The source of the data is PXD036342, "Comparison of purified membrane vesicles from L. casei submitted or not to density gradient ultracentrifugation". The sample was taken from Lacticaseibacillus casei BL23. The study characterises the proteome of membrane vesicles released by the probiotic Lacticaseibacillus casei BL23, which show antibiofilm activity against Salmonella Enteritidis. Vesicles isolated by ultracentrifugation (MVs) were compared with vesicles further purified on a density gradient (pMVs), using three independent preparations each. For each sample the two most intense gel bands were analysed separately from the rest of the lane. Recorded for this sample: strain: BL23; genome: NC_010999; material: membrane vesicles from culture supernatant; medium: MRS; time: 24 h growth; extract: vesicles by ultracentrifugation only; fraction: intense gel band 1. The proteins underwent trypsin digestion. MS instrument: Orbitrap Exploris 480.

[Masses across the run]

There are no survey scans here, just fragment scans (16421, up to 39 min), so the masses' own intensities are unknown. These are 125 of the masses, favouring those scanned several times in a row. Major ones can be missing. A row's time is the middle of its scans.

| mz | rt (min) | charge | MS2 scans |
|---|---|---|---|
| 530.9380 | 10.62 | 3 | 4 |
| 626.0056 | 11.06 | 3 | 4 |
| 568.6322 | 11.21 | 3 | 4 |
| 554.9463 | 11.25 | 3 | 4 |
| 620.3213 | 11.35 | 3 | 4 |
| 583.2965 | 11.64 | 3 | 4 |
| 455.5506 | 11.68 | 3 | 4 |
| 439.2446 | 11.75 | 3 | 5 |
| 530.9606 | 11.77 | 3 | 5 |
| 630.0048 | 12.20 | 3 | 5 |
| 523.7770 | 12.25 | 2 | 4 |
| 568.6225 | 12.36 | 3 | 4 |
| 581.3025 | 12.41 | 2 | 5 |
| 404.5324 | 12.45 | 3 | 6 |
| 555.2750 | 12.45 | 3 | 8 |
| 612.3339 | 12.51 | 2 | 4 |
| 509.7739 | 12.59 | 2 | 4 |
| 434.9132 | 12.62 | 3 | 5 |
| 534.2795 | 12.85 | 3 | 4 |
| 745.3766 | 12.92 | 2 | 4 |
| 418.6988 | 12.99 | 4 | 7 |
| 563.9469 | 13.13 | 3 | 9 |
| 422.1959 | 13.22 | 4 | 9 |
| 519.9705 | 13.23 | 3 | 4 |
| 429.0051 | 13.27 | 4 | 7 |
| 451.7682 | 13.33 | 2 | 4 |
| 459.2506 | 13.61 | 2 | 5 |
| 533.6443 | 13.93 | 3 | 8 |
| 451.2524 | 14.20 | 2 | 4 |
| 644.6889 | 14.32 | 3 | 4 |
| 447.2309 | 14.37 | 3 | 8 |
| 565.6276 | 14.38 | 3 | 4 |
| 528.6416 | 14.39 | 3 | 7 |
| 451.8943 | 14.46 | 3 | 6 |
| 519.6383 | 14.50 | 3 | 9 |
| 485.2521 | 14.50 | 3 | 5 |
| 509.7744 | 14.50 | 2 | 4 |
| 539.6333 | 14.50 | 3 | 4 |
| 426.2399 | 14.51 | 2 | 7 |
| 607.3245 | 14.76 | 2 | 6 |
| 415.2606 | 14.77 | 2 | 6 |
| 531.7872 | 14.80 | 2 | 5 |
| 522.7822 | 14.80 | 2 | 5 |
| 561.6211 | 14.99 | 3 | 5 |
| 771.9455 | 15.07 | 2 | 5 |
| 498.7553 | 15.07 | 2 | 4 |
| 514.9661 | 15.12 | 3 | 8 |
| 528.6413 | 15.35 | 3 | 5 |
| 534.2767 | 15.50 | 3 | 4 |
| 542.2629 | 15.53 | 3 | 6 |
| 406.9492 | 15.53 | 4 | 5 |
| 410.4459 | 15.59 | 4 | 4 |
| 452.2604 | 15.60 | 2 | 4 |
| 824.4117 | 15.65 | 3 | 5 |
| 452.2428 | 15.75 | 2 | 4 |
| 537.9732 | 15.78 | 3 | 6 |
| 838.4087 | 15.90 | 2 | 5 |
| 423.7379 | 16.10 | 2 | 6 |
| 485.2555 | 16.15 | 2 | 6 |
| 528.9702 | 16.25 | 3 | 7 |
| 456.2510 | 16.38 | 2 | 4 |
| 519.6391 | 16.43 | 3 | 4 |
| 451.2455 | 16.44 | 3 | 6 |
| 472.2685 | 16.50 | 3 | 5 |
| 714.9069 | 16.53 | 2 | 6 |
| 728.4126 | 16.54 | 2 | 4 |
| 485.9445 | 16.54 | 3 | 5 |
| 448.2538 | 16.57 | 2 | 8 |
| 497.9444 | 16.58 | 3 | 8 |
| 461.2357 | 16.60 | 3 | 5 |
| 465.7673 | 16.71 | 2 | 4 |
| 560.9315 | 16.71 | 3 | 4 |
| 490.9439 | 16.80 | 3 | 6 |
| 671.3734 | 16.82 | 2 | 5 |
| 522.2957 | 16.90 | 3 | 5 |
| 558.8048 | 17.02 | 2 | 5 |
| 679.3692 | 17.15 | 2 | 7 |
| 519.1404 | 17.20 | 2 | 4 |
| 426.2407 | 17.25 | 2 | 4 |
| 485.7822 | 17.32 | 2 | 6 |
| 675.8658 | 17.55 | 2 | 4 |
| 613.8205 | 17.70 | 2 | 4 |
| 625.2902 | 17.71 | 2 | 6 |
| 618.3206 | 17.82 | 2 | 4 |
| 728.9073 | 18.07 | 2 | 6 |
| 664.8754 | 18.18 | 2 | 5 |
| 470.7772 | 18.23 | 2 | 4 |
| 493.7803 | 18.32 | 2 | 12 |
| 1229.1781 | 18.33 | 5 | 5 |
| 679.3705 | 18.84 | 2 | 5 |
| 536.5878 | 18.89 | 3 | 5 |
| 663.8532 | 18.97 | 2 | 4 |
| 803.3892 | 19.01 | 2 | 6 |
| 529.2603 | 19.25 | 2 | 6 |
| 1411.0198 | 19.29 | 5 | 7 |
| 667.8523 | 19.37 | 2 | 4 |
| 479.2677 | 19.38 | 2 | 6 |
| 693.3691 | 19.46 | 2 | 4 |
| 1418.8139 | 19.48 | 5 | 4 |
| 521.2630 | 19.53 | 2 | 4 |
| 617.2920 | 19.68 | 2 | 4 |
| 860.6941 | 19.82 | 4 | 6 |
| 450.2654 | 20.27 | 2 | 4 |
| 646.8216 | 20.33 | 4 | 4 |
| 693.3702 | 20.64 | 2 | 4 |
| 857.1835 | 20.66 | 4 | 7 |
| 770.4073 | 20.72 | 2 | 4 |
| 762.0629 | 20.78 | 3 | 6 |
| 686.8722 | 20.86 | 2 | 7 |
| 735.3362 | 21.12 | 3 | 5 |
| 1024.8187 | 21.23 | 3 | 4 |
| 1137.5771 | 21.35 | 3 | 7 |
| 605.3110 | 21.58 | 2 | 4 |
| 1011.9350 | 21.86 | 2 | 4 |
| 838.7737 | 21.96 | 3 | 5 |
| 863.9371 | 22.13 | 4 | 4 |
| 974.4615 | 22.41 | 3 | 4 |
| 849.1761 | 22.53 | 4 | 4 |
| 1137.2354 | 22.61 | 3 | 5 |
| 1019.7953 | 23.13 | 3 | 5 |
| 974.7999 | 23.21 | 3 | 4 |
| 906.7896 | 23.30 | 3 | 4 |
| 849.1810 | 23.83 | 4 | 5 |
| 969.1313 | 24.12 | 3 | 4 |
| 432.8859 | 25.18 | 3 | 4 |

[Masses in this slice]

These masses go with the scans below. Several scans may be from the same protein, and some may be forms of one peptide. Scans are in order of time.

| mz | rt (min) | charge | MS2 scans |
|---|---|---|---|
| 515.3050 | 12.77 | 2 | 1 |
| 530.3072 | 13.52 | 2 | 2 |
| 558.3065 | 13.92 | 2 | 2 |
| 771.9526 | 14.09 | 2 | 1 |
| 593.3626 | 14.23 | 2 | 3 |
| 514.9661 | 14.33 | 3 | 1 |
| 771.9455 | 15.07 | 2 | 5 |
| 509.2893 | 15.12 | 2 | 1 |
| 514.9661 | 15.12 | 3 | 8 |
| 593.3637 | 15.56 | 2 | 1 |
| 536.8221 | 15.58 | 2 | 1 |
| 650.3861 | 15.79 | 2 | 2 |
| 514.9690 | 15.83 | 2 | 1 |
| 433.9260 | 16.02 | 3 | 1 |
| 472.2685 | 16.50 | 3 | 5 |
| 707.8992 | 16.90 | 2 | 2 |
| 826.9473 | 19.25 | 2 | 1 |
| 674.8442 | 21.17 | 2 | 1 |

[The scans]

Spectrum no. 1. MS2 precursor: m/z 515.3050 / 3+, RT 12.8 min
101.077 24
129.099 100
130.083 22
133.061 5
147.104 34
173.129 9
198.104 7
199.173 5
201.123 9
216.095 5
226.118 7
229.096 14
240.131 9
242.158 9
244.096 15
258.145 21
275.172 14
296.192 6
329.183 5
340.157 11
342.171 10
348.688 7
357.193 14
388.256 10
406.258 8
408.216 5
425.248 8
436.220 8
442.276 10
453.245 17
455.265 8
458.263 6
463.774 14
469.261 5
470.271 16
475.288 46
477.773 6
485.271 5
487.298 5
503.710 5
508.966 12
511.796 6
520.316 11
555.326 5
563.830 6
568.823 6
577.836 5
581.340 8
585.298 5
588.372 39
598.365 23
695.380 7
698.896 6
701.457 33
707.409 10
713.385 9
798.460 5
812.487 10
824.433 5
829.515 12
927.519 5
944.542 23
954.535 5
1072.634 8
What each peak is: y2 at 275.172 | y3 at 388.256 | y4 at 475.288 | y5 at 588.372 | y6 at 701.457 | y7 at 829.515 | y8 at 944.542 | y9 at 1072.634 | y12++ at 707.409 | b3 at 357.193 | b4 at 470.271 | b5 at 598.365 | b8 at 954.535 | b8++ at 477.773 | b10++ at 577.836 | y2-NH3 at 258.145 | y4-NH3 at 458.263 | y7-NH3 at 812.487 | y7-H2O++ at 406.258 | y8-NH3 at 927.519 | y8-H2O++ at 463.774 | y12-NH3++ at 698.896 | b2-NH3 at 226.118 | b3-NH3 at 340.157 | b4-NH3 at 453.245 | b5-NH3 at 581.340 | b6-H2O at 695.380 | b6-NH3++ at 348.688 | b7-NH3 at 824.433 | b8-NH3++ at 469.261 | b10-H2O++ at 568.823 | a4 at 442.276 | precursor-NH3+++ at 508.966 | IS-CO internal at 173.129 | IS internal at 201.123 | SLQ internal at 329.183 | LKDQ internal at 485.271
Peptide call: KNNLKDQLISLQK picked at isotope +2 99%
Protein: Cell wall hydrolase P40 (BGL52_00090, A0AAN1EXK5)

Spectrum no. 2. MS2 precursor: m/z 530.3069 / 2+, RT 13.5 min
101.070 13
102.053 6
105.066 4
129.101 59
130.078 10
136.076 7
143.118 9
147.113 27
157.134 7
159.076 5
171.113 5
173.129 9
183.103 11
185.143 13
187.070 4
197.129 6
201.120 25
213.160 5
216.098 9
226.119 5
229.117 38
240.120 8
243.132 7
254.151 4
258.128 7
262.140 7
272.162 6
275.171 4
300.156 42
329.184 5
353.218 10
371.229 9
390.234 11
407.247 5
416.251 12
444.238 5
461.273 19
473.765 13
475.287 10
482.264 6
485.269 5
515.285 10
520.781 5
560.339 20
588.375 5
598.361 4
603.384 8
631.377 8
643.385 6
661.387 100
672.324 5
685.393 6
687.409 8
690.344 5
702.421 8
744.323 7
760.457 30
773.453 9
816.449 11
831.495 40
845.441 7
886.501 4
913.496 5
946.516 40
What each peak is: y1 at 147.113 | y2 at 262.140 | y3 at 390.234 | y4 at 461.273 | y5 at 560.339 | y6 at 661.387 | y7 at 760.457 | y8 at 831.495 | y8++ at 416.251 | y9 at 946.516 | y9++ at 473.765 | b2 at 229.117 | b3 at 300.156 | b9 at 913.496 | y6-H2O at 643.385 | y8-H2O++ at 407.247 | b5-H2O at 482.264 | a2 at 201.120 | a3 at 272.162 | AV-CO internal at 143.118 | DA-CO internal at 159.076 | AV internal at 171.113 | DA internal at 187.070 | AVTV internal at 371.229
Peptide call: LDAVTVAKDK 99%
Protein: Cell wall hydrolase P40 (BGL52_00090, A0AAN1EXK5)

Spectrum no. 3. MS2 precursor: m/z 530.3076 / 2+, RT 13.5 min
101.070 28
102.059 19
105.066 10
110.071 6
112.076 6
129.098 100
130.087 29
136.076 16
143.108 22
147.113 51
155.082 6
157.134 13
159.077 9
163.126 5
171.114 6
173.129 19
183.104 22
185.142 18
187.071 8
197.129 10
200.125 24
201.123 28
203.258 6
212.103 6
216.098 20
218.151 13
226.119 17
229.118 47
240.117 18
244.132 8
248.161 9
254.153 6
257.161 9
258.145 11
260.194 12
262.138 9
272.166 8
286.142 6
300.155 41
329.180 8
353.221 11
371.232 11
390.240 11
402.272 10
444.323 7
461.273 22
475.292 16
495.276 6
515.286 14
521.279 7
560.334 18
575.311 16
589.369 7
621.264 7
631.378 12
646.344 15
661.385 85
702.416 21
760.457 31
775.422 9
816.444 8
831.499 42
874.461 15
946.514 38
Same precursor as scan 2 and at about the same time. Shared peaks include scan 2's y2, y3, y4, y5, y6, y7, y8 and y9.
What each peak is: y1 at 147.113 | y2 at 262.138 | y3 at 390.240 | y4 at 461.273 | y5 at 560.334 | y6 at 661.385 | y7 at 760.457 | y8 at 831.499 | y9 at 946.514 | b2 at 229.118 | b3 at 300.155 | y1-NH3 at 130.087 | y2-H2O at 244.132 | a2 at 201.123 | a3 at 272.166 | DA-CO internal at 159.077 | AV internal at 171.114 | DA internal at 187.071 | DAV internal at 286.142
Peptide call: LDAVTVAKDK 99%
Protein: Cell wall hydrolase P40 (BGL52_00090, A0AAN1EXK5)

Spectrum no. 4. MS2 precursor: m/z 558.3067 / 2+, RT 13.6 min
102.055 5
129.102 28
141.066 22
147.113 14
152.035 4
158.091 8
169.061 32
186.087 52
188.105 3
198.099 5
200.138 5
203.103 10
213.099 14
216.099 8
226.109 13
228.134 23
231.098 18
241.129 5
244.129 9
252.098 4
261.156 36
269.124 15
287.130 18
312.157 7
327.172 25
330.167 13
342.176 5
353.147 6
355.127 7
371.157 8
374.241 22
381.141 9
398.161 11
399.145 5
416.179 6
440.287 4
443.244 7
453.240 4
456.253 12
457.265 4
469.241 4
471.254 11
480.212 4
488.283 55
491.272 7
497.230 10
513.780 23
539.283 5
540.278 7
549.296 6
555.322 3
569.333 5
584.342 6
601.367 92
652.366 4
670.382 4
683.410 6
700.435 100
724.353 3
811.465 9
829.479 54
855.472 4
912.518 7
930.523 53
What each peak is: y1 at 147.113 | y2 at 261.156 | y3 at 374.241 | y4 at 488.283 | y5 at 601.367 | y6 at 700.435 | y7 at 829.479 | y8 at 930.523 | b2 at 186.087 | b4 at 416.179 | y1-H2O at 129.102 | y2-NH3 at 244.129 | y4-NH3 at 471.254 | y5-NH3 at 584.342 | y6-NH3 at 683.410 | y7-H2O at 811.465 | y8-H2O at 912.518 | y9-H2O++ at 513.780 | b2-NH3 at 169.061 | b3-H2O at 269.124 | a2 at 158.091 | precursor-H2O++ at 549.296 | NT-CO internal at 188.105 | IN-CO internal at 200.138 | TE-CO internal at 203.103 | NT internal at 216.099 | IN internal at 228.134 | TE internal at 231.098 | TEV-H2O internal at 312.157 | TEV internal at 330.167 | NLN internal at 342.176 | VINL internal at 440.287 | imm. E at 102.055
Peptide call: ANTEVINLNK 99%
Protein: Cell wall hydrolase P40 (BGL52_00090, A0AAN1EXK5)

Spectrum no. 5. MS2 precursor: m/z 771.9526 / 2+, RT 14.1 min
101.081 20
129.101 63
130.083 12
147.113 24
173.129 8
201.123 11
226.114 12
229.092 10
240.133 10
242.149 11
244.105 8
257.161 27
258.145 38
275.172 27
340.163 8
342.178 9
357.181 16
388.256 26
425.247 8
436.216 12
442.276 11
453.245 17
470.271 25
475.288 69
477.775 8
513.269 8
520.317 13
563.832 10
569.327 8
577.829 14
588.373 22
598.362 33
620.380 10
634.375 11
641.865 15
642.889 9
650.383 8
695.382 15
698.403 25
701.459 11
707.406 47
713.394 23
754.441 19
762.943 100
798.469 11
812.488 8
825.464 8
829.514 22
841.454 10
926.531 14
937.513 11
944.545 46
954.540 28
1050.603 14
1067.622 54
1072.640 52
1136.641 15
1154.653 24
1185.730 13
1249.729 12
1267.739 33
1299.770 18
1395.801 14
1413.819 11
What each peak is: y1 at 147.113 | y2 at 275.172 | y3 at 388.256 | y4 at 475.288 | y5 at 588.373 | y6 at 701.459 | y7 at 829.514 | y8 at 944.545 | y9 at 1072.640 | y10 at 1185.730 | y11 at 1299.770 | y11++ at 650.383 | y12 at 1413.819 | y12++ at 707.406 | b4 at 470.271 | b5 at 598.362 | b6 at 713.394 | b7 at 841.454 | b8 at 954.540 | b8++ at 477.775 | b9 at 1067.622 | b10 at 1154.653 | b10++ at 577.829 | b11 at 1267.739 | b11++ at 634.375 | b12 at 1395.801 | b12++ at 698.403 | y1-H2O at 129.101 | y2-H2O at 257.161 | y2-NH3 at 258.145 | y7-NH3 at 812.488 | y8-H2O at 926.531 | y11-NH3++ at 641.865 | b3-NH3 at 340.163 | b4-NH3 at 453.245 | b6-H2O at 695.382 | b8-NH3 at 937.513 | b9-NH3 at 1050.603 | b10-H2O at 1136.641 | b11-H2O at 1249.729 | a4 at 442.276 | precursor-NH3++ at 762.943 | IS-CO internal at 173.129 | IS internal at 201.123 | NN internal at 229.092 | QL internal at 242.149 | NNL internal at 342.178 | DQL internal at 357.181
Peptide call: KNNLKDQLISLQK picked at isotope +1 99%
Protein: Cell wall hydrolase P40 (BGL52_00090, A0AAN1EXK5)

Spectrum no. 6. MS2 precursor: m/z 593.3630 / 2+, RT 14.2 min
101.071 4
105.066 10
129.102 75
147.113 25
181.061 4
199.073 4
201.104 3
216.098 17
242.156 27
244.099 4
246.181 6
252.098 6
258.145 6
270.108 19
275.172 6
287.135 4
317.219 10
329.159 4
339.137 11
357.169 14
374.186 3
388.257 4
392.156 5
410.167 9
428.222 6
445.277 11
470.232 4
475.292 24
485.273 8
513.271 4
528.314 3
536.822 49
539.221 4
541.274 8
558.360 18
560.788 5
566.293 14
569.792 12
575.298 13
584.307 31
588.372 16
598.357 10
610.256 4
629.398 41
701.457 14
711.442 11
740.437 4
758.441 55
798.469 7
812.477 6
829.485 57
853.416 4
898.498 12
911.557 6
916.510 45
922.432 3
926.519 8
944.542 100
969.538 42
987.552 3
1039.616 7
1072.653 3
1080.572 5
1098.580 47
What each peak is: y1 at 147.113 | y2 at 275.172 | y3 at 388.257 | y4 at 475.292 | y5 at 588.372 | y6 at 701.457 | y8 at 944.542 | y9++ at 536.822 | b4 at 485.273 | b5 at 598.357 | b6 at 711.442 | b7 at 798.469 | b8 at 911.557 | b9 at 1039.616 | y1-H2O at 129.102 | y2-NH3 at 258.145 | y9-NH3++ at 528.314 | imm. Q at 101.071
Peptide call: LKDQLISLQK 99%
Protein: Cell wall hydrolase P40 (BGL52_00090, A0AAN1EXK5)

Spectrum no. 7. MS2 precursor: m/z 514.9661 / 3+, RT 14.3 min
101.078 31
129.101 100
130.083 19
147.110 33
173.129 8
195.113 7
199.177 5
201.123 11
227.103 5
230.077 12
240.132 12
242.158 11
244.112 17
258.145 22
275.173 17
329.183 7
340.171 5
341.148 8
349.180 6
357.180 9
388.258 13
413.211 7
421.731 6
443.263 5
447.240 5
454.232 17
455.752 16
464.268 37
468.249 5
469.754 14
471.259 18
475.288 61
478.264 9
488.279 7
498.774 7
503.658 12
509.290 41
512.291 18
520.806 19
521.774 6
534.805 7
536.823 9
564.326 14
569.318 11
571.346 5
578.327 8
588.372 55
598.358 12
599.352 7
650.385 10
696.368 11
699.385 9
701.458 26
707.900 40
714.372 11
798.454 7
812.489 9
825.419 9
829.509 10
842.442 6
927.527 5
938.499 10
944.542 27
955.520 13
Against scan 6, this peptide measures about 357.17 Da heavier. Recurring here: scan 6's y2, y3, y4, y5, y6, y8 and y9++. Shifted by that mass: that scan's b4 to 842.442 (b7 here), b5 to 955.520 (b8 here).
What each peak is: y2 at 275.173 | y3 at 388.258 | y4 at 475.288 | y5 at 588.372 | y6 at 701.458 | y7 at 829.509 | y8 at 944.542 | y9++ at 536.823 | y11++ at 650.385 | y12++ at 707.900 | b4 at 471.259 | b5 at 599.352 | b6 at 714.372 | b7 at 842.442 | b8 at 955.520 | b8++ at 478.264 | b9++ at 534.805 | b10++ at 578.327 | y1-H2O at 129.101 | y2-NH3 at 258.145 | y5-NH3 at 571.346 | y7-NH3 at 812.489 | y8-NH3 at 927.527 | y8-NH3++ at 464.268 | y12-NH3++ at 699.385 | b2-NH3 at 227.103 | b3-NH3 at 341.148 | b4-NH3 at 454.232 | b6-H2O at 696.368 | b6-NH3++ at 349.180 | b7-NH3 at 825.419 | b7-NH3++ at 413.211 | b8-NH3 at 938.499 | b8-NH3++ at 469.754 | b10-H2O++ at 569.318 | a4 at 443.263 | precursor-NH3+++ at 509.290 | IS-CO internal at 173.129 | IS internal at 201.123 | N[Deamidated]N internal at 230.077 | SLQ internal at 329.183
Peptide call: KN[Deamidated]NLKDQLISLQK 98%
Protein: Cell wall hydrolase P40 (BGL52_00090, A0AAN1EXK5)

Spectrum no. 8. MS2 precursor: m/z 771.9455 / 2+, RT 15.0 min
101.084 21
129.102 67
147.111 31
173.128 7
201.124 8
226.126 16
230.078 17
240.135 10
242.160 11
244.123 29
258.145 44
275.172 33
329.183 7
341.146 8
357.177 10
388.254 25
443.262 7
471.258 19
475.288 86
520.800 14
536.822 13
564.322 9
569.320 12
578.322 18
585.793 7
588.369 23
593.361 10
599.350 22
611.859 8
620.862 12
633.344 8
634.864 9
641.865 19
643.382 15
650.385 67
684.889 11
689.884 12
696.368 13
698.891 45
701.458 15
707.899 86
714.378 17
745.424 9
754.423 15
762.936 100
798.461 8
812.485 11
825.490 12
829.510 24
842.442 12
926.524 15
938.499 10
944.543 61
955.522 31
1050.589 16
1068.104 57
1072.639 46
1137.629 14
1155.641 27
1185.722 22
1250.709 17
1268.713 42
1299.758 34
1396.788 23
The same neutral mass as scan 7, at another charge. Shared peaks include scan 7's y4, y5, y6, y7, y8, y9++, y11++ and y12++.
What each peak is: y1 at 147.111 | y2 at 275.172 | y3 at 388.254 | y4 at 475.288 | y5 at 588.369 | y6 at 701.458 | y7 at 829.510 | y8 at 944.543 | y9 at 1072.639 | y9++ at 536.822 | y10 at 1185.722 | y10++ at 593.361 | y11 at 1299.758 | y11++ at 650.385 | y12++ at 707.899 | b4 at 471.258 | b5 at 599.350 | b6 at 714.378 | b7 at 842.442 | b8 at 955.522 | b10 at 1155.641 | b10++ at 578.322 | b11 at 1268.713 | b11++ at 634.864 | b12 at 1396.788 | b12++ at 698.891 | y1-H2O at 129.102 | y2-NH3 at 258.145 | y7-NH3 at 812.485 | y8-H2O at 926.524 | y11-NH3++ at 641.865 | b3-NH3 at 341.146 | b6-H2O at 696.368 | b8-NH3 at 938.499 | b9-H2O at 1050.589 | b10-H2O at 1137.629 | b10-H2O++ at 569.320 | b11-H2O at 1250.709 | b12-H2O++ at 689.884 | a4 at 443.262 | precursor-H2O++ at 762.936 | IS-CO internal at 173.128 | IS internal at 201.124 | N[Deamidated]N internal at 230.078 | SLQ internal at 329.183 | DQL internal at 357.177
Peptide call: KN[Deamidated]NLKDQLISLQK 98%
Protein: Cell wall hydrolase P40 (BGL52_00090, A0AAN1EXK5)

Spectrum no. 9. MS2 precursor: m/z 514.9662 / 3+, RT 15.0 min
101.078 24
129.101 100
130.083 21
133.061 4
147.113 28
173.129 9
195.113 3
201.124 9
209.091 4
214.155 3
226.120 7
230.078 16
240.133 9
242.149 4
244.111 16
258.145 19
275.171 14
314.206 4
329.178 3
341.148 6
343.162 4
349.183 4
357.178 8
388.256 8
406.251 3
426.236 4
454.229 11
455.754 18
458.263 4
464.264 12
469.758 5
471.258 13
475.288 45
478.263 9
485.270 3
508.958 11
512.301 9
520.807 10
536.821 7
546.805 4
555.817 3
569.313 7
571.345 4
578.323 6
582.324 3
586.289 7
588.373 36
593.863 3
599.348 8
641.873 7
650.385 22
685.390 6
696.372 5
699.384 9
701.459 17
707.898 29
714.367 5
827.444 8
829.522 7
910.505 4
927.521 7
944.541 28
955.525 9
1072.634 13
The same precursor as scan 7. Recurring here: scan 7's y4, y5, y6, y7, y8, y9++, y11++ and y12++.
What each peak is: y1 at 147.113 | y2 at 275.171 | y3 at 388.256 | y4 at 475.288 | y5 at 588.373 | y6 at 701.459 | y7 at 829.522 | y8 at 944.541 | y9 at 1072.634 | y9++ at 536.821 | y11++ at 650.385 | y12++ at 707.898 | b4 at 471.258 | b5 at 599.348 | b8 at 955.525 | b8++ at 478.263 | b10++ at 578.323 | y1-H2O at 129.101 | y2-NH3 at 258.145 | y4-NH3 at 458.263 | y5-NH3 at 571.345 | y7-H2O++ at 406.251 | y8-NH3 at 927.521 | y8-NH3++ at 464.264 | y11-NH3++ at 641.873 | y12-NH3++ at 699.384 | b2-H2O at 226.120 | b3-NH3 at 341.148 | b4-NH3 at 454.229 | b5-NH3 at 582.324 | b6-H2O at 696.372 | b6-NH3++ at 349.183 | b8-NH3++ at 469.758 | b10-H2O++ at 569.313 | precursor-H2O+++ at 508.958 | IS-CO internal at 173.129 | IS internal at 201.124 | QL-CO internal at 214.155 | N[Deamidated]N internal at 230.078 | QL internal at 242.149 | LIS internal at 314.206 | N[Deamidated]NL internal at 343.162 | DQL internal at 357.178 | LKDQ internal at 485.270
Peptide call: KN[Deamidated]NLKDQLISLQK 95%; else KNN[Deamidated]LKDQLISLQK 5%
Protein: Cell wall hydrolase P40 (BGL52_00090, A0AAN1EXK5)

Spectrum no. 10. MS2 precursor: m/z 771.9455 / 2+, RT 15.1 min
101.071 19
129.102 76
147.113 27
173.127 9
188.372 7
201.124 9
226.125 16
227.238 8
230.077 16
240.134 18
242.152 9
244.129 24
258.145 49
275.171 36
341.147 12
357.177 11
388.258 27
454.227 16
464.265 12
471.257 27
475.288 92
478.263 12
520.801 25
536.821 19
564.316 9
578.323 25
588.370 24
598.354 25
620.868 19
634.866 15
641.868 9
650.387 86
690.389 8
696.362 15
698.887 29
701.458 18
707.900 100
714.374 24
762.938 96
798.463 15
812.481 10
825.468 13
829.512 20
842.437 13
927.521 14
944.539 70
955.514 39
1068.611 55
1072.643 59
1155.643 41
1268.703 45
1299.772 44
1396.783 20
The same precursor as scan 8 and at about the same time. Shared peaks include scan 8's y6, y7, y8, y9, y9++, y11, y11++ and y12++.
What each peak is: y1 at 147.113 | y2 at 275.171 | y3 at 388.258 | y4 at 475.288 | y5 at 588.370 | y6 at 701.458 | y7 at 829.512 | y8 at 944.539 | y9 at 1072.643 | y9++ at 536.821 | y11 at 1299.772 | y11++ at 650.387 | y12++ at 707.900 | b2 at 244.129 | b4 at 471.257 | b6 at 714.374 | b7 at 842.437 | b8 at 955.514 | b8++ at 478.263 | b9 at 1068.611 | b10 at 1155.643 | b10++ at 578.323 | b11 at 1268.703 | b11++ at 634.866 | b12 at 1396.783 | b12++ at 698.887 | y1-H2O at 129.102 | y2-NH3 at 258.145 | y7-NH3 at 812.481 | y8-NH3 at 927.521 | y8-NH3++ at 464.265 | y11-NH3++ at 641.868 | b3-NH3 at 341.147 | b4-NH3 at 454.227 | b6-H2O at 696.362 | b12-NH3++ at 690.389 | precursor-H2O++ at 762.938 | IS-CO internal at 173.127 | IS internal at 201.124 | N[Deamidated]N internal at 230.077 | QL internal at 242.152 | DQL internal at 357.177 | imm. Q at 101.071
Peptide call: KN[Deamidated]NLKDQLISLQK 99%
Protein: Cell wall hydrolase P40 (BGL52_00090, A0AAN1EXK5)

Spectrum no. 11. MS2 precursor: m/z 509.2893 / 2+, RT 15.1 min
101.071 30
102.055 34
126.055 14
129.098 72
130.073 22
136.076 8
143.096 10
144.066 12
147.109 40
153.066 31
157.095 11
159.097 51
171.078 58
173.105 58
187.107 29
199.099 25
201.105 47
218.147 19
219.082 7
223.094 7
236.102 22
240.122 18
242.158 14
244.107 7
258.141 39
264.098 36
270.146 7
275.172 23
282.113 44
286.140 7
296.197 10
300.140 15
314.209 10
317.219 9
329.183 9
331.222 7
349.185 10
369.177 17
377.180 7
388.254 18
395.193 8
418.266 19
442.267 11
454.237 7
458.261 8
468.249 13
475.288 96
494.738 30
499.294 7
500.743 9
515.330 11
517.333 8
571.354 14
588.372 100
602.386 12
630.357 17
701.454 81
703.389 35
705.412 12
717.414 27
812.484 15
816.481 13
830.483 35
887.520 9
What each peak is: y2 at 218.147 | y3 at 317.219 | y4 at 418.266 | y5 at 517.333 | y6 at 588.372 | y7 at 703.389 | y8 at 816.481 | y9 at 887.520 | y6-NH3 at 571.354 | a1 at 102.055
Peptide call: EALDAVTVAK picked at isotope +1 99%
Protein: Cell wall hydrolase P40 (BGL52_00090, A0AAN1EXK5)

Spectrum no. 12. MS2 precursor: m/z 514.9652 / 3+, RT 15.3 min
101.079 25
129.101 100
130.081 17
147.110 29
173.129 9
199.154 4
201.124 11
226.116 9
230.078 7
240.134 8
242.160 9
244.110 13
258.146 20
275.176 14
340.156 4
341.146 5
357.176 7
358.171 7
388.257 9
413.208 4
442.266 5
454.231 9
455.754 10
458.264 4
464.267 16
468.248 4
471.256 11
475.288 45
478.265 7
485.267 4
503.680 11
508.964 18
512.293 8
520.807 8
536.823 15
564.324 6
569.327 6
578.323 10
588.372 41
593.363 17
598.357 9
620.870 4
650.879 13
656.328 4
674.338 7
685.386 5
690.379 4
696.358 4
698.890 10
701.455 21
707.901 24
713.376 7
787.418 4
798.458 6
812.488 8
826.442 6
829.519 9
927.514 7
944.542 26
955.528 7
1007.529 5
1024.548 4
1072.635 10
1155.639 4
Same neutral mass as scan 8, at another charge and at about the same time. A modification may sit on another residue here, which would move the fragments between the two sites. Shared peaks include that scan's y5, y6, y7, y8, y9, y9++, y10++ and y12++.
What each peak is: y3 at 388.257 | y4 at 475.288 | y5 at 588.372 | y6 at 701.455 | y7 at 829.519 | y8 at 944.542 | y9 at 1072.635 | y9++ at 536.823 | y10++ at 593.363 | y11++ at 650.879 | y12++ at 707.901 | b3 at 358.171 | b4 at 471.256 | b8 at 955.528 | b8++ at 478.265 | b10 at 1155.639 | b10++ at 578.323 | b12++ at 698.890 | y1-H2O at 129.101 | y2-NH3 at 258.146 | y4-NH3 at 458.264 | y7-NH3 at 812.488 | y8-NH3 at 927.514 | y8-NH3++ at 464.267 | b2-NH3 at 226.116 | b3-NH3 at 341.146 | b4-NH3 at 454.231 | b7-NH3++ at 413.208 | b12-NH3++ at 690.379 | precursor-H2O+++ at 508.964 | IS-CO internal at 173.129 | IS internal at 201.124 | NN[Deamidated] internal at 230.078 | DQL internal at 357.176 | QLIS internal at 442.266
Peptide call: KNN[Deamidated]LKDQLISLQK 95%; else KN[Deamidated]NLKDQLISLQK 5%
Protein: Cell wall hydrolase P40 (BGL52_00090, A0AAN1EXK5)

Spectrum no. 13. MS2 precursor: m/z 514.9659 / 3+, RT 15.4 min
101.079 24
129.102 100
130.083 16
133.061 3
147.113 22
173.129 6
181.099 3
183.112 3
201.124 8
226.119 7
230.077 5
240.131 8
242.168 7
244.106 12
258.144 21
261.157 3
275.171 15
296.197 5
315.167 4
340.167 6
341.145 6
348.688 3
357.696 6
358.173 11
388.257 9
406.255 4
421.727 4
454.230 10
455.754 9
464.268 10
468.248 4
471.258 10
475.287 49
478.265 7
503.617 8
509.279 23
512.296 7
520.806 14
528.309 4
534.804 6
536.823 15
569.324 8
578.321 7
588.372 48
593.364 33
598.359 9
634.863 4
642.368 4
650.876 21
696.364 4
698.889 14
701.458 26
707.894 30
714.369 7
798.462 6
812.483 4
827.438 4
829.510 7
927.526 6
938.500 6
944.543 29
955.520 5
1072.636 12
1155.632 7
The same neutral mass as scan 8, at another charge and at about the same time. A modification may sit on another residue here, which would move the fragments between the two sites. Recurring here: that scan's y5, y6, y7, y8, y9, y9++, y10++ and y12++.
What each peak is: y1 at 147.113 | y2 at 275.171 | y3 at 388.257 | y4 at 475.287 | y5 at 588.372 | y6 at 701.458 | y7 at 829.510 | y8 at 944.543 | y9 at 1072.636 | y9++ at 536.823 | y10++ at 593.364 | y11++ at 650.876 | y12++ at 707.894 | b3 at 358.173 | b4 at 471.258 | b6 at 714.369 | b6++ at 357.696 | b7++ at 421.727 | b8 at 955.520 | b8++ at 478.265 | b9++ at 534.804 | b10 at 1155.632 | b10++ at 578.321 | b11++ at 634.863 | b12++ at 698.889 | y1-H2O at 129.102 | y2-NH3 at 258.144 | y7-NH3 at 812.483 | y7-H2O++ at 406.255 | y8-NH3 at 927.526 | y8-NH3++ at 464.268 | y9-NH3++ at 528.309 | y11-NH3++ at 642.368 | b2-NH3 at 226.119 | b3-H2O at 340.167 | b3-NH3 at 341.145 | b4-NH3 at 454.230 | b6-H2O at 696.364 | b6-H2O++ at 348.688 | b8-NH3 at 938.500 | b10-H2O++ at 569.324 | IS-CO internal at 173.129 | IS-H2O internal at 183.112 | IS internal at 201.124 | NN[Deamidated] internal at 230.077
Peptide call: KNN[Deamidated]LKDQLISLQK 90%; else KN[Deamidated]NLKDQLISLQK 5%
Protein: Cell wall hydrolase P40 (BGL52_00090, A0AAN1EXK5)

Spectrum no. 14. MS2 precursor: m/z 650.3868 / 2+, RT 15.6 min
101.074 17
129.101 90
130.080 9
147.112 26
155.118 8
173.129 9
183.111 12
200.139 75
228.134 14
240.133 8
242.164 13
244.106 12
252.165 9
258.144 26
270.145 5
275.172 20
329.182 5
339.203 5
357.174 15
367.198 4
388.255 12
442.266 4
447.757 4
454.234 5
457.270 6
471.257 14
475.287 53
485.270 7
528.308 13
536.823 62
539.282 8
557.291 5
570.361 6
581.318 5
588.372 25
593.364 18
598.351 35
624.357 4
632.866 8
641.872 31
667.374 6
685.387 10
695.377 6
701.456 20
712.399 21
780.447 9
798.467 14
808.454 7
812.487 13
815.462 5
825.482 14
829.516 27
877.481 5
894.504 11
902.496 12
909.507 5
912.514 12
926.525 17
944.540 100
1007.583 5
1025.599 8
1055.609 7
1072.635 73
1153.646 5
Compared with scan 6, the neutral mass is about 114.05 Da heavier. Recurring here: scan 6's y1, y2, y3, y4, y5, y6, y8 and y9++. Shifted by that mass: scan 6's b5 to 712.399 (b6 here), b6 to 825.482 (b7 here), b7 to 912.514 (b8 here), b8 to 1025.599 (b9 here).
What each peak is: y1 at 147.112 | y2 at 275.172 | y3 at 388.255 | y4 at 475.287 | y5 at 588.372 | y6 at 701.456 | y7 at 829.516 | y8 at 944.540 | y9 at 1072.635 | y9++ at 536.823 | y10++ at 593.364 | b2 at 228.134 | b4 at 471.257 | b6 at 712.399 | b7 at 825.482 | b8 at 912.514 | b9 at 1025.599 | y1-H2O at 129.101 | y2-NH3 at 258.144 | y5-H2O at 570.361 | y7-NH3 at 812.487 | y8-H2O at 926.525 | y9-NH3 at 1055.609 | y9-NH3++ at 528.308 | b3-NH3 at 339.203 | b4-NH3 at 454.234 | b6-NH3 at 695.377 | b7-NH3 at 808.454 | b8-H2O at 894.504 | b8-H2O++ at 447.757 | b9-H2O at 1007.583 | a2 at 200.139 | precursor-NH3++ at 641.872 | SLQ internal at 329.182 | DQL internal at 357.174 | QLIS internal at 442.266 | LKDQ internal at 485.270
Peptide call: NLKDQLISLQK 99%
Protein: Cell wall hydrolase P40 (BGL52_00090, A0AAN1EXK5)

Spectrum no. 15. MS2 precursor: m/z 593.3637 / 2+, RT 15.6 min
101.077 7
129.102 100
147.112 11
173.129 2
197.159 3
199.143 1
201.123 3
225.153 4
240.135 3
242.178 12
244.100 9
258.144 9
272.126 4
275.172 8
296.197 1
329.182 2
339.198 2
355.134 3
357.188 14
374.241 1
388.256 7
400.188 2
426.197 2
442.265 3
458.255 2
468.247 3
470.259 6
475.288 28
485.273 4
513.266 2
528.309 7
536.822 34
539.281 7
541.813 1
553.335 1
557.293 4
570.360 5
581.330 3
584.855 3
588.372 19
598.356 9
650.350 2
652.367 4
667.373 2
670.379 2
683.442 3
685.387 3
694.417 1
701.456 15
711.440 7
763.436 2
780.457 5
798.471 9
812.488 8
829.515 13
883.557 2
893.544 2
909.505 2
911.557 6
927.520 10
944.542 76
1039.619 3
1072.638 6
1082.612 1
The same precursor as scan 6. Recurring here: scan 6's y1, y2, y3, y4, y5, y6, y8 and y9++.
What each peak is: y1 at 147.112 | y2 at 275.172 | y3 at 388.256 | y4 at 475.288 | y5 at 588.372 | y6 at 701.456 | y7 at 829.515 | y8 at 944.542 | y9 at 1072.638 | y9++ at 536.822 | b4 at 485.273 | b5 at 598.356 | b6 at 711.440 | b7 at 798.471 | b8 at 911.557 | b9 at 1039.619 | y1-H2O at 129.102 | y2-NH3 at 258.144 | y5-H2O at 570.360 | y6-H2O at 683.442 | y7-NH3 at 812.488 | y8-NH3 at 927.520 | y9-NH3++ at 528.309 | b4-NH3 at 468.247 | b5-NH3 at 581.330 | b6-NH3 at 694.417 | b7-H2O at 780.457 | b8-H2O at 893.544 | a8 at 883.557 | precursor-NH3++ at 584.855 | IS-CO internal at 173.129 | IS internal at 201.123 | SLQ internal at 329.182 | QLIS internal at 442.265 | DQLI internal at 470.259
Peptide call: LKDQLISLQK 99%
Protein: Cell wall hydrolase P40 (BGL52_00090, A0AAN1EXK5)

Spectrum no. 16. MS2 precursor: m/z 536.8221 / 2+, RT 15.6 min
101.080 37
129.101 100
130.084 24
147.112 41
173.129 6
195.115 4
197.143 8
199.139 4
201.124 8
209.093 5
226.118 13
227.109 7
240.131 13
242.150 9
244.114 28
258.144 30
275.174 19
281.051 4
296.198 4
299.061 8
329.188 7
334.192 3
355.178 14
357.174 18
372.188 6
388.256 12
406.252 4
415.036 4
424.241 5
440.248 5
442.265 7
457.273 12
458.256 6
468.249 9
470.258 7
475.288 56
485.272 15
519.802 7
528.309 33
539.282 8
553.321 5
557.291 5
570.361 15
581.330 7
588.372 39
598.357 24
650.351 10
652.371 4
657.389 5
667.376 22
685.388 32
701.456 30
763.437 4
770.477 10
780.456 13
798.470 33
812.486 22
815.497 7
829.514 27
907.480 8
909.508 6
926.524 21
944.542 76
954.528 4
Relative to scan 6, this peptide measures about 113.08 Da lighter. Shared peaks include scan 6's y1, y2, y3, y4, y5, y6 and y8. Moved by the same mass: that scan's b4 to 372.188 (b3 here), b5 to 485.272 (b4 here), b6 to 598.357 (b5 here), b7 to 685.388 (b6 here), b8 to 798.470 (b7 here).
What each peak is: y1 at 147.112 | y2 at 275.174 | y3 at 388.256 | y4 at 475.288 | y5 at 588.372 | y6 at 701.456 | y7 at 829.514 | y8 at 944.542 | b3 at 372.188 | b4 at 485.272 | b5 at 598.357 | b6 at 685.388 | b7 at 798.470 | b8 at 926.524 | y1-H2O at 129.101 | y1-NH3 at 130.084 | y2-NH3 at 258.144 | y4-H2O at 457.273 | y4-NH3 at 458.256 | y5-H2O at 570.361 | y7-NH3 at 812.486 | y7-H2O++ at 406.252 | b2-H2O at 226.118 | b4-NH3 at 468.249 | b5-NH3 at 581.330 | b6-H2O at 667.376 | b6-H2O++ at 334.192 | b7-H2O at 780.456 | b8-NH3 at 909.508 | a6 at 657.389 | a7 at 770.477 | precursor-NH3++ at 528.309 | IS-CO internal at 173.129 | IS internal at 201.124 | QL internal at 242.150 | DQL internal at 357.174 | QLIS internal at 442.265 | DQLI internal at 470.258
Peptide call: KDQLISLQK 99%
Protein: Cell wall hydrolase P40 (BGL52_00090, A0AAN1EXK5)

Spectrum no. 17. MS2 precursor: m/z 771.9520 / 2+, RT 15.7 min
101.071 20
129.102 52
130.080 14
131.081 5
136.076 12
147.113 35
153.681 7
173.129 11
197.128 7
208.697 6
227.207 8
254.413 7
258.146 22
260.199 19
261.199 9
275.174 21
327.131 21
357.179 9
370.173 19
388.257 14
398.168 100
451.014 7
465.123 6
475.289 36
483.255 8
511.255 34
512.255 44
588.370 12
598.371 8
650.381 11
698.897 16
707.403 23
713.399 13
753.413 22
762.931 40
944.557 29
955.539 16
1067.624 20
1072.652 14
What each peak is: y1 at 147.113 | y2 at 275.174 | y3 at 388.257 | y4 at 475.289 | y5 at 588.370 | y8 at 944.557 | y9 at 1072.652 | y11++ at 650.381 | y12++ at 707.403 | b5 at 598.371 | b6 at 713.399 | b9 at 1067.624 | y1-H2O at 129.102 | y2-NH3 at 258.146 | y12-NH3++ at 698.897 | precursor-NH3++ at 762.931 | DQL internal at 357.179 | imm. Q at 101.071
Peptide call: KNNLKDQLISLQK picked at isotope +1 99%
Protein: Cell wall hydrolase P40 (BGL52_00090, A0AAN1EXK5)

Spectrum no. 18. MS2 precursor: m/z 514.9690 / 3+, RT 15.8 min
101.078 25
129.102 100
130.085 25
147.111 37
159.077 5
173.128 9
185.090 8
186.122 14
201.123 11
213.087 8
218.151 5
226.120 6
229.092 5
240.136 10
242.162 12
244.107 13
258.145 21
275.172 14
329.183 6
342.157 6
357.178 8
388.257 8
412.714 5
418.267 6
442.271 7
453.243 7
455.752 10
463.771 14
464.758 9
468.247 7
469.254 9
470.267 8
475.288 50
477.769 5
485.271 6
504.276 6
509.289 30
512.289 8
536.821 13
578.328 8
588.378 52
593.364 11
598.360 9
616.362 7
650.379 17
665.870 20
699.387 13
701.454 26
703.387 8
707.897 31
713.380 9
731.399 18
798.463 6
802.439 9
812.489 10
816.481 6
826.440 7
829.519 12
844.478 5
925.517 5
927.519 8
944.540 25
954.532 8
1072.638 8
What each peak is: y1 at 147.111 | y2 at 275.172 | y3 at 388.257 | y4 at 475.288 | y5 at 588.378 | y6 at 701.454 | y7 at 829.519 | y8 at 944.540 | y9 at 1072.638 | y9++ at 536.821 | y10++ at 593.364 | y11++ at 650.379 | b4 at 470.267 | b5 at 598.360 | b6 at 713.380 | b8 at 954.532 | b8++ at 477.769 | y1-H2O at 129.102 | y1-NH3 at 130.085 | y2-NH3 at 258.145 | y7-NH3 at 812.489 | y8-NH3 at 927.519 | y8-H2O++ at 463.771 | b2-NH3 at 226.120 | b4-NH3 at 453.243 | b7-NH3++ at 412.714 | b8-NH3++ at 469.254 | IS-CO internal at 173.128 | IS internal at 201.123 | NN internal at 229.092 | SLQ internal at 329.183 | DQL internal at 357.178 | LKDQ internal at 485.271
Peptide call: KNNLKDQLISLQK picked at isotope +1 98%
Protein: Cell wall hydrolase P40 (BGL52_00090, A0AAN1EXK5)

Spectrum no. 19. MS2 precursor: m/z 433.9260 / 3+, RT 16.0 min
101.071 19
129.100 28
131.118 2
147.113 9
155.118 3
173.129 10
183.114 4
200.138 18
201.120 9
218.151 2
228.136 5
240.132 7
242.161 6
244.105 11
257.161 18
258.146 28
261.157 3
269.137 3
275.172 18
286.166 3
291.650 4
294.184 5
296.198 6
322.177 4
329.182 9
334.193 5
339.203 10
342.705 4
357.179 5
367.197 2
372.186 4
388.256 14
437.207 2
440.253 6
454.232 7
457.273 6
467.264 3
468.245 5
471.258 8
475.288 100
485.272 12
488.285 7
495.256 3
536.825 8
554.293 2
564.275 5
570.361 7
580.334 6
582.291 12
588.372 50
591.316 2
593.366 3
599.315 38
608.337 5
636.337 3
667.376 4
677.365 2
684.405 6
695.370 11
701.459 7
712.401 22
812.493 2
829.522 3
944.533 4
Same neutral mass as scan 14, in a different charge state and at about the same time. Recurring here: scan 14's y3, y4, y5, y6, y7, y8, y9++ and y10++.
What each peak is: y1 at 147.113 | y2 at 275.172 | y3 at 388.256 | y4 at 475.288 | y5 at 588.372 | y6 at 701.459 | y7 at 829.522 | y8 at 944.533 | y9++ at 536.825 | y10++ at 593.366 | b2 at 228.136 | b4 at 471.258 | b5 at 599.315 | b6 at 712.401 | y2-H2O at 257.161 | y2-NH3 at 258.146 | y4-H2O at 457.273 | y5-H2O at 570.361 | y7-NH3 at 812.493 | b3-NH3 at 339.203 | b4-NH3 at 454.232 | b5-NH3 at 582.291 | b5-NH3++ at 291.650 | b6-NH3 at 695.370 | a2 at 200.138 | a6 at 684.405 | SLQ internal at 329.182 | DQL internal at 357.179 | KDQ internal at 372.186 | LKDQ internal at 485.272 | imm. Q at 101.071
Peptide call: NLKDQLISLQK 99%
Protein: Cell wall hydrolase P40 (BGL52_00090, A0AAN1EXK5)

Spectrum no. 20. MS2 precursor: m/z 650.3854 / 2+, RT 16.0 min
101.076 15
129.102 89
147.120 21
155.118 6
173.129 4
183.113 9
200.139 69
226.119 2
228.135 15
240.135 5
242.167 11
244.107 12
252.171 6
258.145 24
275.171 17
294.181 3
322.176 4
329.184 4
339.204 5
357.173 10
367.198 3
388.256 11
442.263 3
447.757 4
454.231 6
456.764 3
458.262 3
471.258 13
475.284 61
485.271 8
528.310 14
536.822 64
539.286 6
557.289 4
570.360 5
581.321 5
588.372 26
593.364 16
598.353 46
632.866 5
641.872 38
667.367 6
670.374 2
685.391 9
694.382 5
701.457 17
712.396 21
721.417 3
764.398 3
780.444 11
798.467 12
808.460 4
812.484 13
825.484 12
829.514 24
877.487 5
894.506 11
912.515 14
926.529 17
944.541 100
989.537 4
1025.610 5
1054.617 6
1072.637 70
The same neutral mass as scan 19, at another charge and at about the same time. The peaks in common include that scan's y3, y4, y5, y6, y7, y8, y9++ and y10++.
What each peak is: y2 at 275.171 | y3 at 388.256 | y4 at 475.284 | y5 at 588.372 | y6 at 701.457 | y7 at 829.514 | y8 at 944.541 | y9 at 1072.637 | y9++ at 536.822 | y10++ at 593.364 | b2 at 228.135 | b4 at 471.258 | b6 at 712.396 | b7 at 825.484 | b8 at 912.515 | b8++ at 456.764 | y1-H2O at 129.102 | y2-NH3 at 258.145 | y4-NH3 at 458.262 | y5-H2O at 570.360 | y7-NH3 at 812.484 | y8-H2O at 926.529 | y9-H2O at 1054.617 | y9-NH3++ at 528.310 | b3-NH3 at 339.204 | b4-NH3 at 454.231 | b6-H2O at 694.382 | b7-NH3 at 808.460 | b8-H2O at 894.506 | b8-H2O++ at 447.757 | a2 at 200.139 | precursor-NH3++ at 641.872 | SLQ internal at 329.184 | QLIS internal at 442.263 | LKDQ internal at 485.271
Peptide call: NLKDQLISLQK 99%
Protein: Cell wall hydrolase P40 (BGL52_00090, A0AAN1EXK5)

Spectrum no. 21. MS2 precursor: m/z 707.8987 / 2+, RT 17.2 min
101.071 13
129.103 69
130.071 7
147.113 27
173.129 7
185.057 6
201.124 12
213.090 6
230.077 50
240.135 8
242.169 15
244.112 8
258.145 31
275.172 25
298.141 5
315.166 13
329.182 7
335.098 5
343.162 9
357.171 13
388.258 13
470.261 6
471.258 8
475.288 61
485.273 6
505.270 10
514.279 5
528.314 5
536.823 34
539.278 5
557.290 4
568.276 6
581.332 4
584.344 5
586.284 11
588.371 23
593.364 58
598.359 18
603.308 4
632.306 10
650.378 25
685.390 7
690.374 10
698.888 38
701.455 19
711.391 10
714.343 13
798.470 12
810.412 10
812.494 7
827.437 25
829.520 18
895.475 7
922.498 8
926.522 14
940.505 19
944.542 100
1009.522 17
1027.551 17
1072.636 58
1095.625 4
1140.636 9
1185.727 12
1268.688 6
Compared with scan 12, the neutral mass is about 128.09 Da lighter. Shared peaks include scan 12's y4, y5, y6, y7, y8, y9, y9++ and y10++. Shifted by that mass, divided by the ion's charge: scan 12's b3 to 230.077 (b2 here), b4 to 343.162 (b3 here), b8 to 827.437 (b7 here), b10 to 1027.551 (b9 here), b10++ to 514.279 (b9++ here).
What each peak is: y1 at 147.113 | y2 at 275.172 | y3 at 388.258 | y4 at 475.288 | y5 at 588.371 | y6 at 701.455 | y7 at 829.520 | y8 at 944.542 | y9 at 1072.636 | y9++ at 536.823 | y10 at 1185.727 | y10++ at 593.364 | y11++ at 650.378 | b2 at 230.077 | b3 at 343.162 | b4 at 471.258 | b5 at 586.284 | b6 at 714.343 | b7 at 827.437 | b8 at 940.505 | b9 at 1027.551 | b9++ at 514.279 | b10 at 1140.636 | b11 at 1268.688 | y1-H2O at 129.103 | y2-NH3 at 258.145 | y7-NH3 at 812.494 | y8-H2O at 926.522 | y9-NH3++ at 528.314 | b5-H2O at 568.276 | b7-NH3 at 810.412 | b8-H2O at 922.498 | b9-H2O at 1009.522 | b9-H2O++ at 505.270 | a3 at 315.166 | precursor-H2O++ at 698.888 | IS-CO internal at 173.129 | IS internal at 201.124 | SLQ internal at 329.182 | DQLI internal at 470.261 | LKDQ internal at 485.273 | imm. Q at 101.071
Peptide call: N[Deamidated]NLKDQLISLQK 80%; else NN[Deamidated]LKDQLISLQK 15%
Protein: Cell wall hydrolase P40 (BGL52_00090, A0AAN1EXK5)

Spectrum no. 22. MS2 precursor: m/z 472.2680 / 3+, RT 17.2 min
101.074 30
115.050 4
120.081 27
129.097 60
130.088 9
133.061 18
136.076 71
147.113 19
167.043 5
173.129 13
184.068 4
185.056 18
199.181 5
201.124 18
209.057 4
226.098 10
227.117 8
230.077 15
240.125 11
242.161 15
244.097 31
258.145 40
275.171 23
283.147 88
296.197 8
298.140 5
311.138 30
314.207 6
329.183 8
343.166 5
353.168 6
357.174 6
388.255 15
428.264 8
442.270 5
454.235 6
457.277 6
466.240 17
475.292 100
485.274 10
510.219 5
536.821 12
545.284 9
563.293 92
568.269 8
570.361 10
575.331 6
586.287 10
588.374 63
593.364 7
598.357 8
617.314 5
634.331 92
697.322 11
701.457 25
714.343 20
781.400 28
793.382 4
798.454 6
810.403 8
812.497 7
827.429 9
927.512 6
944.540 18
Relative to scan 12, the neutral mass is about 128.09 Da lighter. The peaks in common include scan 12's y3, y4, y5, y6, y8, y9++ and y10++. Shifted by that mass: that scan's b3 to 230.077 (b2 here), b4 to 343.166 (b3 here), b8 to 827.429 (b7 here).
What each peak is: y1 at 147.113 | y2 at 275.171 | y3 at 388.255 | y4 at 475.292 | y5 at 588.374 | y6 at 701.457 | y8 at 944.540 | y9++ at 536.821 | y10++ at 593.364 | b2 at 230.077 | b3 at 343.166 | b5 at 586.287 | b6 at 714.343 | b7 at 827.429 | y1-NH3 at 130.088 | y2-NH3 at 258.145 | y4-H2O at 457.277 | y5-H2O at 570.361 | y7-NH3 at 812.497 | y8-NH3 at 927.512 | b4-NH3 at 454.235 | b5-H2O at 568.269 | b6-NH3 at 697.322 | b7-NH3 at 810.403 | LIS-H2O internal at 296.197 | LIS internal at 314.207 | SLQ internal at 329.183 | DQL internal at 357.174 | QLIS internal at 442.270 | LKDQ internal at 485.274
Peptide call: NN[Deamidated]LKDQLISLQK 80%; else N[Deamidated]NLKDQLISLQK 20%
Protein: Cell wall hydrolase P40 (BGL52_00090, A0AAN1EXK5)

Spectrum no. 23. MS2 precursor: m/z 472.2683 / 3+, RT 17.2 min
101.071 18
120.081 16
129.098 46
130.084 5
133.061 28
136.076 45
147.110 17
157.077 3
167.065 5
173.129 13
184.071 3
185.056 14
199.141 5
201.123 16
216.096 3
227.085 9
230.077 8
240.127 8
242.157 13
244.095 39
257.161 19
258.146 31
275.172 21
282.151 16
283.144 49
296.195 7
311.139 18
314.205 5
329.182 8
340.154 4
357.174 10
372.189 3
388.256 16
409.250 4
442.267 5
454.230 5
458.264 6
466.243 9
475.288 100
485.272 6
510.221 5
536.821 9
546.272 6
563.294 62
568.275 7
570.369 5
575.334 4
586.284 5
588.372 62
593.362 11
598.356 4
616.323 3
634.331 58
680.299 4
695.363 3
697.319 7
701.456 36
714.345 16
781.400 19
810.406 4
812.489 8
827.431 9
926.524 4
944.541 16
Against scan 12, the neutral mass is about 128.09 Da lighter. Shared peaks include scan 12's y3, y4, y5, y6, y8, y9++ and y10++. Shifted by that mass: that scan's b3 to 230.077 (b2 here), b8 to 827.431 (b7 here).
What each peak is: y2 at 275.172 | y3 at 388.256 | y4 at 475.288 | y5 at 588.372 | y6 at 701.456 | y8 at 944.541 | y9++ at 536.821 | y10++ at 593.362 | b2 at 230.077 | b5 at 586.284 | b6 at 714.345 | b7 at 827.431 | y1-NH3 at 130.084 | y2-H2O at 257.161 | y2-NH3 at 258.146 | y4-NH3 at 458.264 | y7-NH3 at 812.489 | y8-H2O at 926.524 | b4-NH3 at 454.230 | b5-H2O at 568.275 | b6-NH3 at 697.319 | b7-NH3 at 810.406 | LIS-H2O internal at 296.195 | LIS internal at 314.205 | SLQ internal at 329.182 | DQL internal at 357.174 | KDQ internal at 372.189 | QLIS internal at 442.267 | LKDQ internal at 485.272 | imm. Q at 101.071
Peptide call: NN[Deamidated]LKDQLISLQK 80%; else N[Deamidated]NLKDQLISLQK 20%
Protein: Cell wall hydrolase P40 (BGL52_00090, A0AAN1EXK5)

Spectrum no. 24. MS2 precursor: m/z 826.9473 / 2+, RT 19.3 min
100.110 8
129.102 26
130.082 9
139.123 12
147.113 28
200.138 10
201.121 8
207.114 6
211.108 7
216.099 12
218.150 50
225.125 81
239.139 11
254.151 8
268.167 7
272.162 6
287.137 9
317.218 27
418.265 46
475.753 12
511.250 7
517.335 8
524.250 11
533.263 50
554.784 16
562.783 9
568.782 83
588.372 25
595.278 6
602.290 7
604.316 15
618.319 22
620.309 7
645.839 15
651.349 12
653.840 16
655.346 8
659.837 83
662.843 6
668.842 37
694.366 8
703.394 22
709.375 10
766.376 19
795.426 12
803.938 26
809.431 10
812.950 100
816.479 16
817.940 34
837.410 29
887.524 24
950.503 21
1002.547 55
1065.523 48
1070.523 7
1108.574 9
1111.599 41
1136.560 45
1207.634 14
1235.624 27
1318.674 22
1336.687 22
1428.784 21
What each peak is: y1 at 147.113 | y2 at 218.150 | y3 at 317.218 | y4 at 418.265 | y5 at 517.335 | y6 at 588.372 | y7 at 703.394 | y8 at 816.479 | y9 at 887.524 | b2 at 201.121 | b7 at 766.376 | b8 at 837.410 | b9 at 950.503 | b9++ at 475.753 | b10 at 1065.523 | b10++ at 533.263 | b11 at 1136.560 | b11++ at 568.782 | b12 at 1235.624 | b12++ at 618.319 | b13 at 1336.687 | b13++ at 668.842 | y1-H2O at 129.102 | y2-H2O at 200.138 | b10-H2O++ at 524.250 | b13-H2O at 1318.674 | b13-H2O++ at 659.837 | b14-H2O++ at 709.375 | a12 at 1207.634 | precursor-H2O++ at 817.940 | SQ internal at 216.099 | AVT-H2O internal at 254.151 | AVT internal at 272.162 | SQA internal at 287.137
Peptide call: LSQASKEALDAVTVAK + a sodium ion in place of a proton (+21.982 Da) (site open) 85%; else something unlisted 15%
Protein: Cell wall hydrolase P40 (BGL52_00090, A0AAN1EXK5)

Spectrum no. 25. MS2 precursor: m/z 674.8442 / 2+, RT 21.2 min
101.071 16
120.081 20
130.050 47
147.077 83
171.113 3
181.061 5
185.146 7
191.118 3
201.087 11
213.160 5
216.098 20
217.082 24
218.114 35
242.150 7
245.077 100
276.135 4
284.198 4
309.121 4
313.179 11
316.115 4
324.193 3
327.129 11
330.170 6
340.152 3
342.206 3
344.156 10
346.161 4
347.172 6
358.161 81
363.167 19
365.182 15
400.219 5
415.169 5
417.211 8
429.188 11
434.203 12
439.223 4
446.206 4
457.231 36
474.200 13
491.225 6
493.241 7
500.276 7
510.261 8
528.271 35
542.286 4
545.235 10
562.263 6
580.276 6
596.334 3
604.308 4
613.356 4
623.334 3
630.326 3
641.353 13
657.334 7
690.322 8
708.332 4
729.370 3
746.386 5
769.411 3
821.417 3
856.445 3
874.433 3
What each peak is: y1 at 147.077 | y2 at 218.114 | y3 at 365.182 | y4 at 493.241 | y5 at 580.276 | y6 at 708.332 | y7 at 821.417 | b2 at 245.077 | b3 at 358.161 | b4 at 457.231 | b5 at 528.271 | b6 at 641.353 | b7 at 769.411 | b8 at 856.445 | y1-NH3 at 130.050 | y2-NH3 at 201.087 | y3-H2O at 347.172 | y5-H2O at 562.263 | y6-H2O at 690.322 | b3-H2O at 340.152 | b4-H2O at 439.223 | b5-H2O at 510.261 | a2 at 217.082 | a3 at 330.170 | a5 at 500.276 | a6 at 613.356 | VA internal at 171.113 | LV internal at 213.160 | QS internal at 216.098 | LQ internal at 242.150 | QF internal at 276.135 | LVA internal at 284.198 | ELV-H2O internal at 324.193 | ELV internal at 342.206 | QSQ internal at 344.156 | SQF internal at 363.167 | ALQS internal at 400.219 | SQFA internal at 434.203 | QSQF internal at 491.225 | imm. Q at 101.071 | imm. F at 120.081
Peptide call: DELVALQSQFAQ 99%
Protein: Cell wall hydrolase P40 (BGL52_00090, A0AAN1EXK5)

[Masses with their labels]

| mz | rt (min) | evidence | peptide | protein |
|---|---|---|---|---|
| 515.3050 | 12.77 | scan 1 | KNNLKDQLISLQK picked at isotope +2 | Cell wall hydrolase P40 (A0AAN1EXK5) |
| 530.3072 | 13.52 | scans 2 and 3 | LDAVTVAKDK | Cell wall hydrolase P40 (A0AAN1EXK5) |
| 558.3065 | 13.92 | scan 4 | ANTEVINLNK | Cell wall hydrolase P40 (A0AAN1EXK5) |
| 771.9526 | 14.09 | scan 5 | KNNLKDQLISLQK picked at isotope +1 | Cell wall hydrolase P40 (A0AAN1EXK5) |
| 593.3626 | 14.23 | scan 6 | LKDQLISLQK | Cell wall hydrolase P40 (A0AAN1EXK5) |
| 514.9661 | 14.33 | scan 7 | KN[Deamidated]NLKDQLISLQK | Cell wall hydrolase P40 (A0AAN1EXK5) |
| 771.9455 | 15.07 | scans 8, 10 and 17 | KN[Deamidated]NLKDQLISLQK | Cell wall hydrolase P40 (A0AAN1EXK5) |
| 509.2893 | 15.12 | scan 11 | EALDAVTVAK picked at isotope +1 | Cell wall hydrolase P40 (A0AAN1EXK5) |
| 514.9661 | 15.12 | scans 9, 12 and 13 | KN[Deamidated]NLKDQLISLQK (site uncertain) | Cell wall hydrolase P40 (A0AAN1EXK5) |
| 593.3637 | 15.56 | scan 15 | LKDQLISLQK | Cell wall hydrolase P40 (A0AAN1EXK5) |
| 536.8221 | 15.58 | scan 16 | KDQLISLQK | Cell wall hydrolase P40 (A0AAN1EXK5) |
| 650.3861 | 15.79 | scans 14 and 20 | NLKDQLISLQK | Cell wall hydrolase P40 (A0AAN1EXK5) |
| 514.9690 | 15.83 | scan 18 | KNNLKDQLISLQK picked at isotope +1 | Cell wall hydrolase P40 (A0AAN1EXK5) |
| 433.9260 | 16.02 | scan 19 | NLKDQLISLQK | Cell wall hydrolase P40 (A0AAN1EXK5) |
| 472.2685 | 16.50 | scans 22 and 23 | NN[Deamidated]LKDQLISLQK (site uncertain) | Cell wall hydrolase P40 (A0AAN1EXK5) |
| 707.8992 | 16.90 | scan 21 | N[Deamidated]NLKDQLISLQK (site uncertain) | Cell wall hydrolase P40 (A0AAN1EXK5) |
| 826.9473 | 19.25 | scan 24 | LSQASKEALDAVTVAK + a sodium ion in place of a proton (+21.982 Da) (site open) | Cell wall hydrolase P40 (A0AAN1EXK5) |
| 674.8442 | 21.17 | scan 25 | DELVALQSQFAQ | Cell wall hydrolase P40 (A0AAN1EXK5) |

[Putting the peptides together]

- Scans 1, 2, 3, 4, 5, 6, 7, 8, 9, 10, 11, 12, 13, 14, 15, 16, 17, 18, 19, 20, 21, 22, 23, 24 and 25: 10 peptides of Cell wall hydrolase P40 (BGL52_00090, A0AAN1EXK5). These scans cover residues 51-60, 101-113, 147-164 and 216-227 of its 418 residues.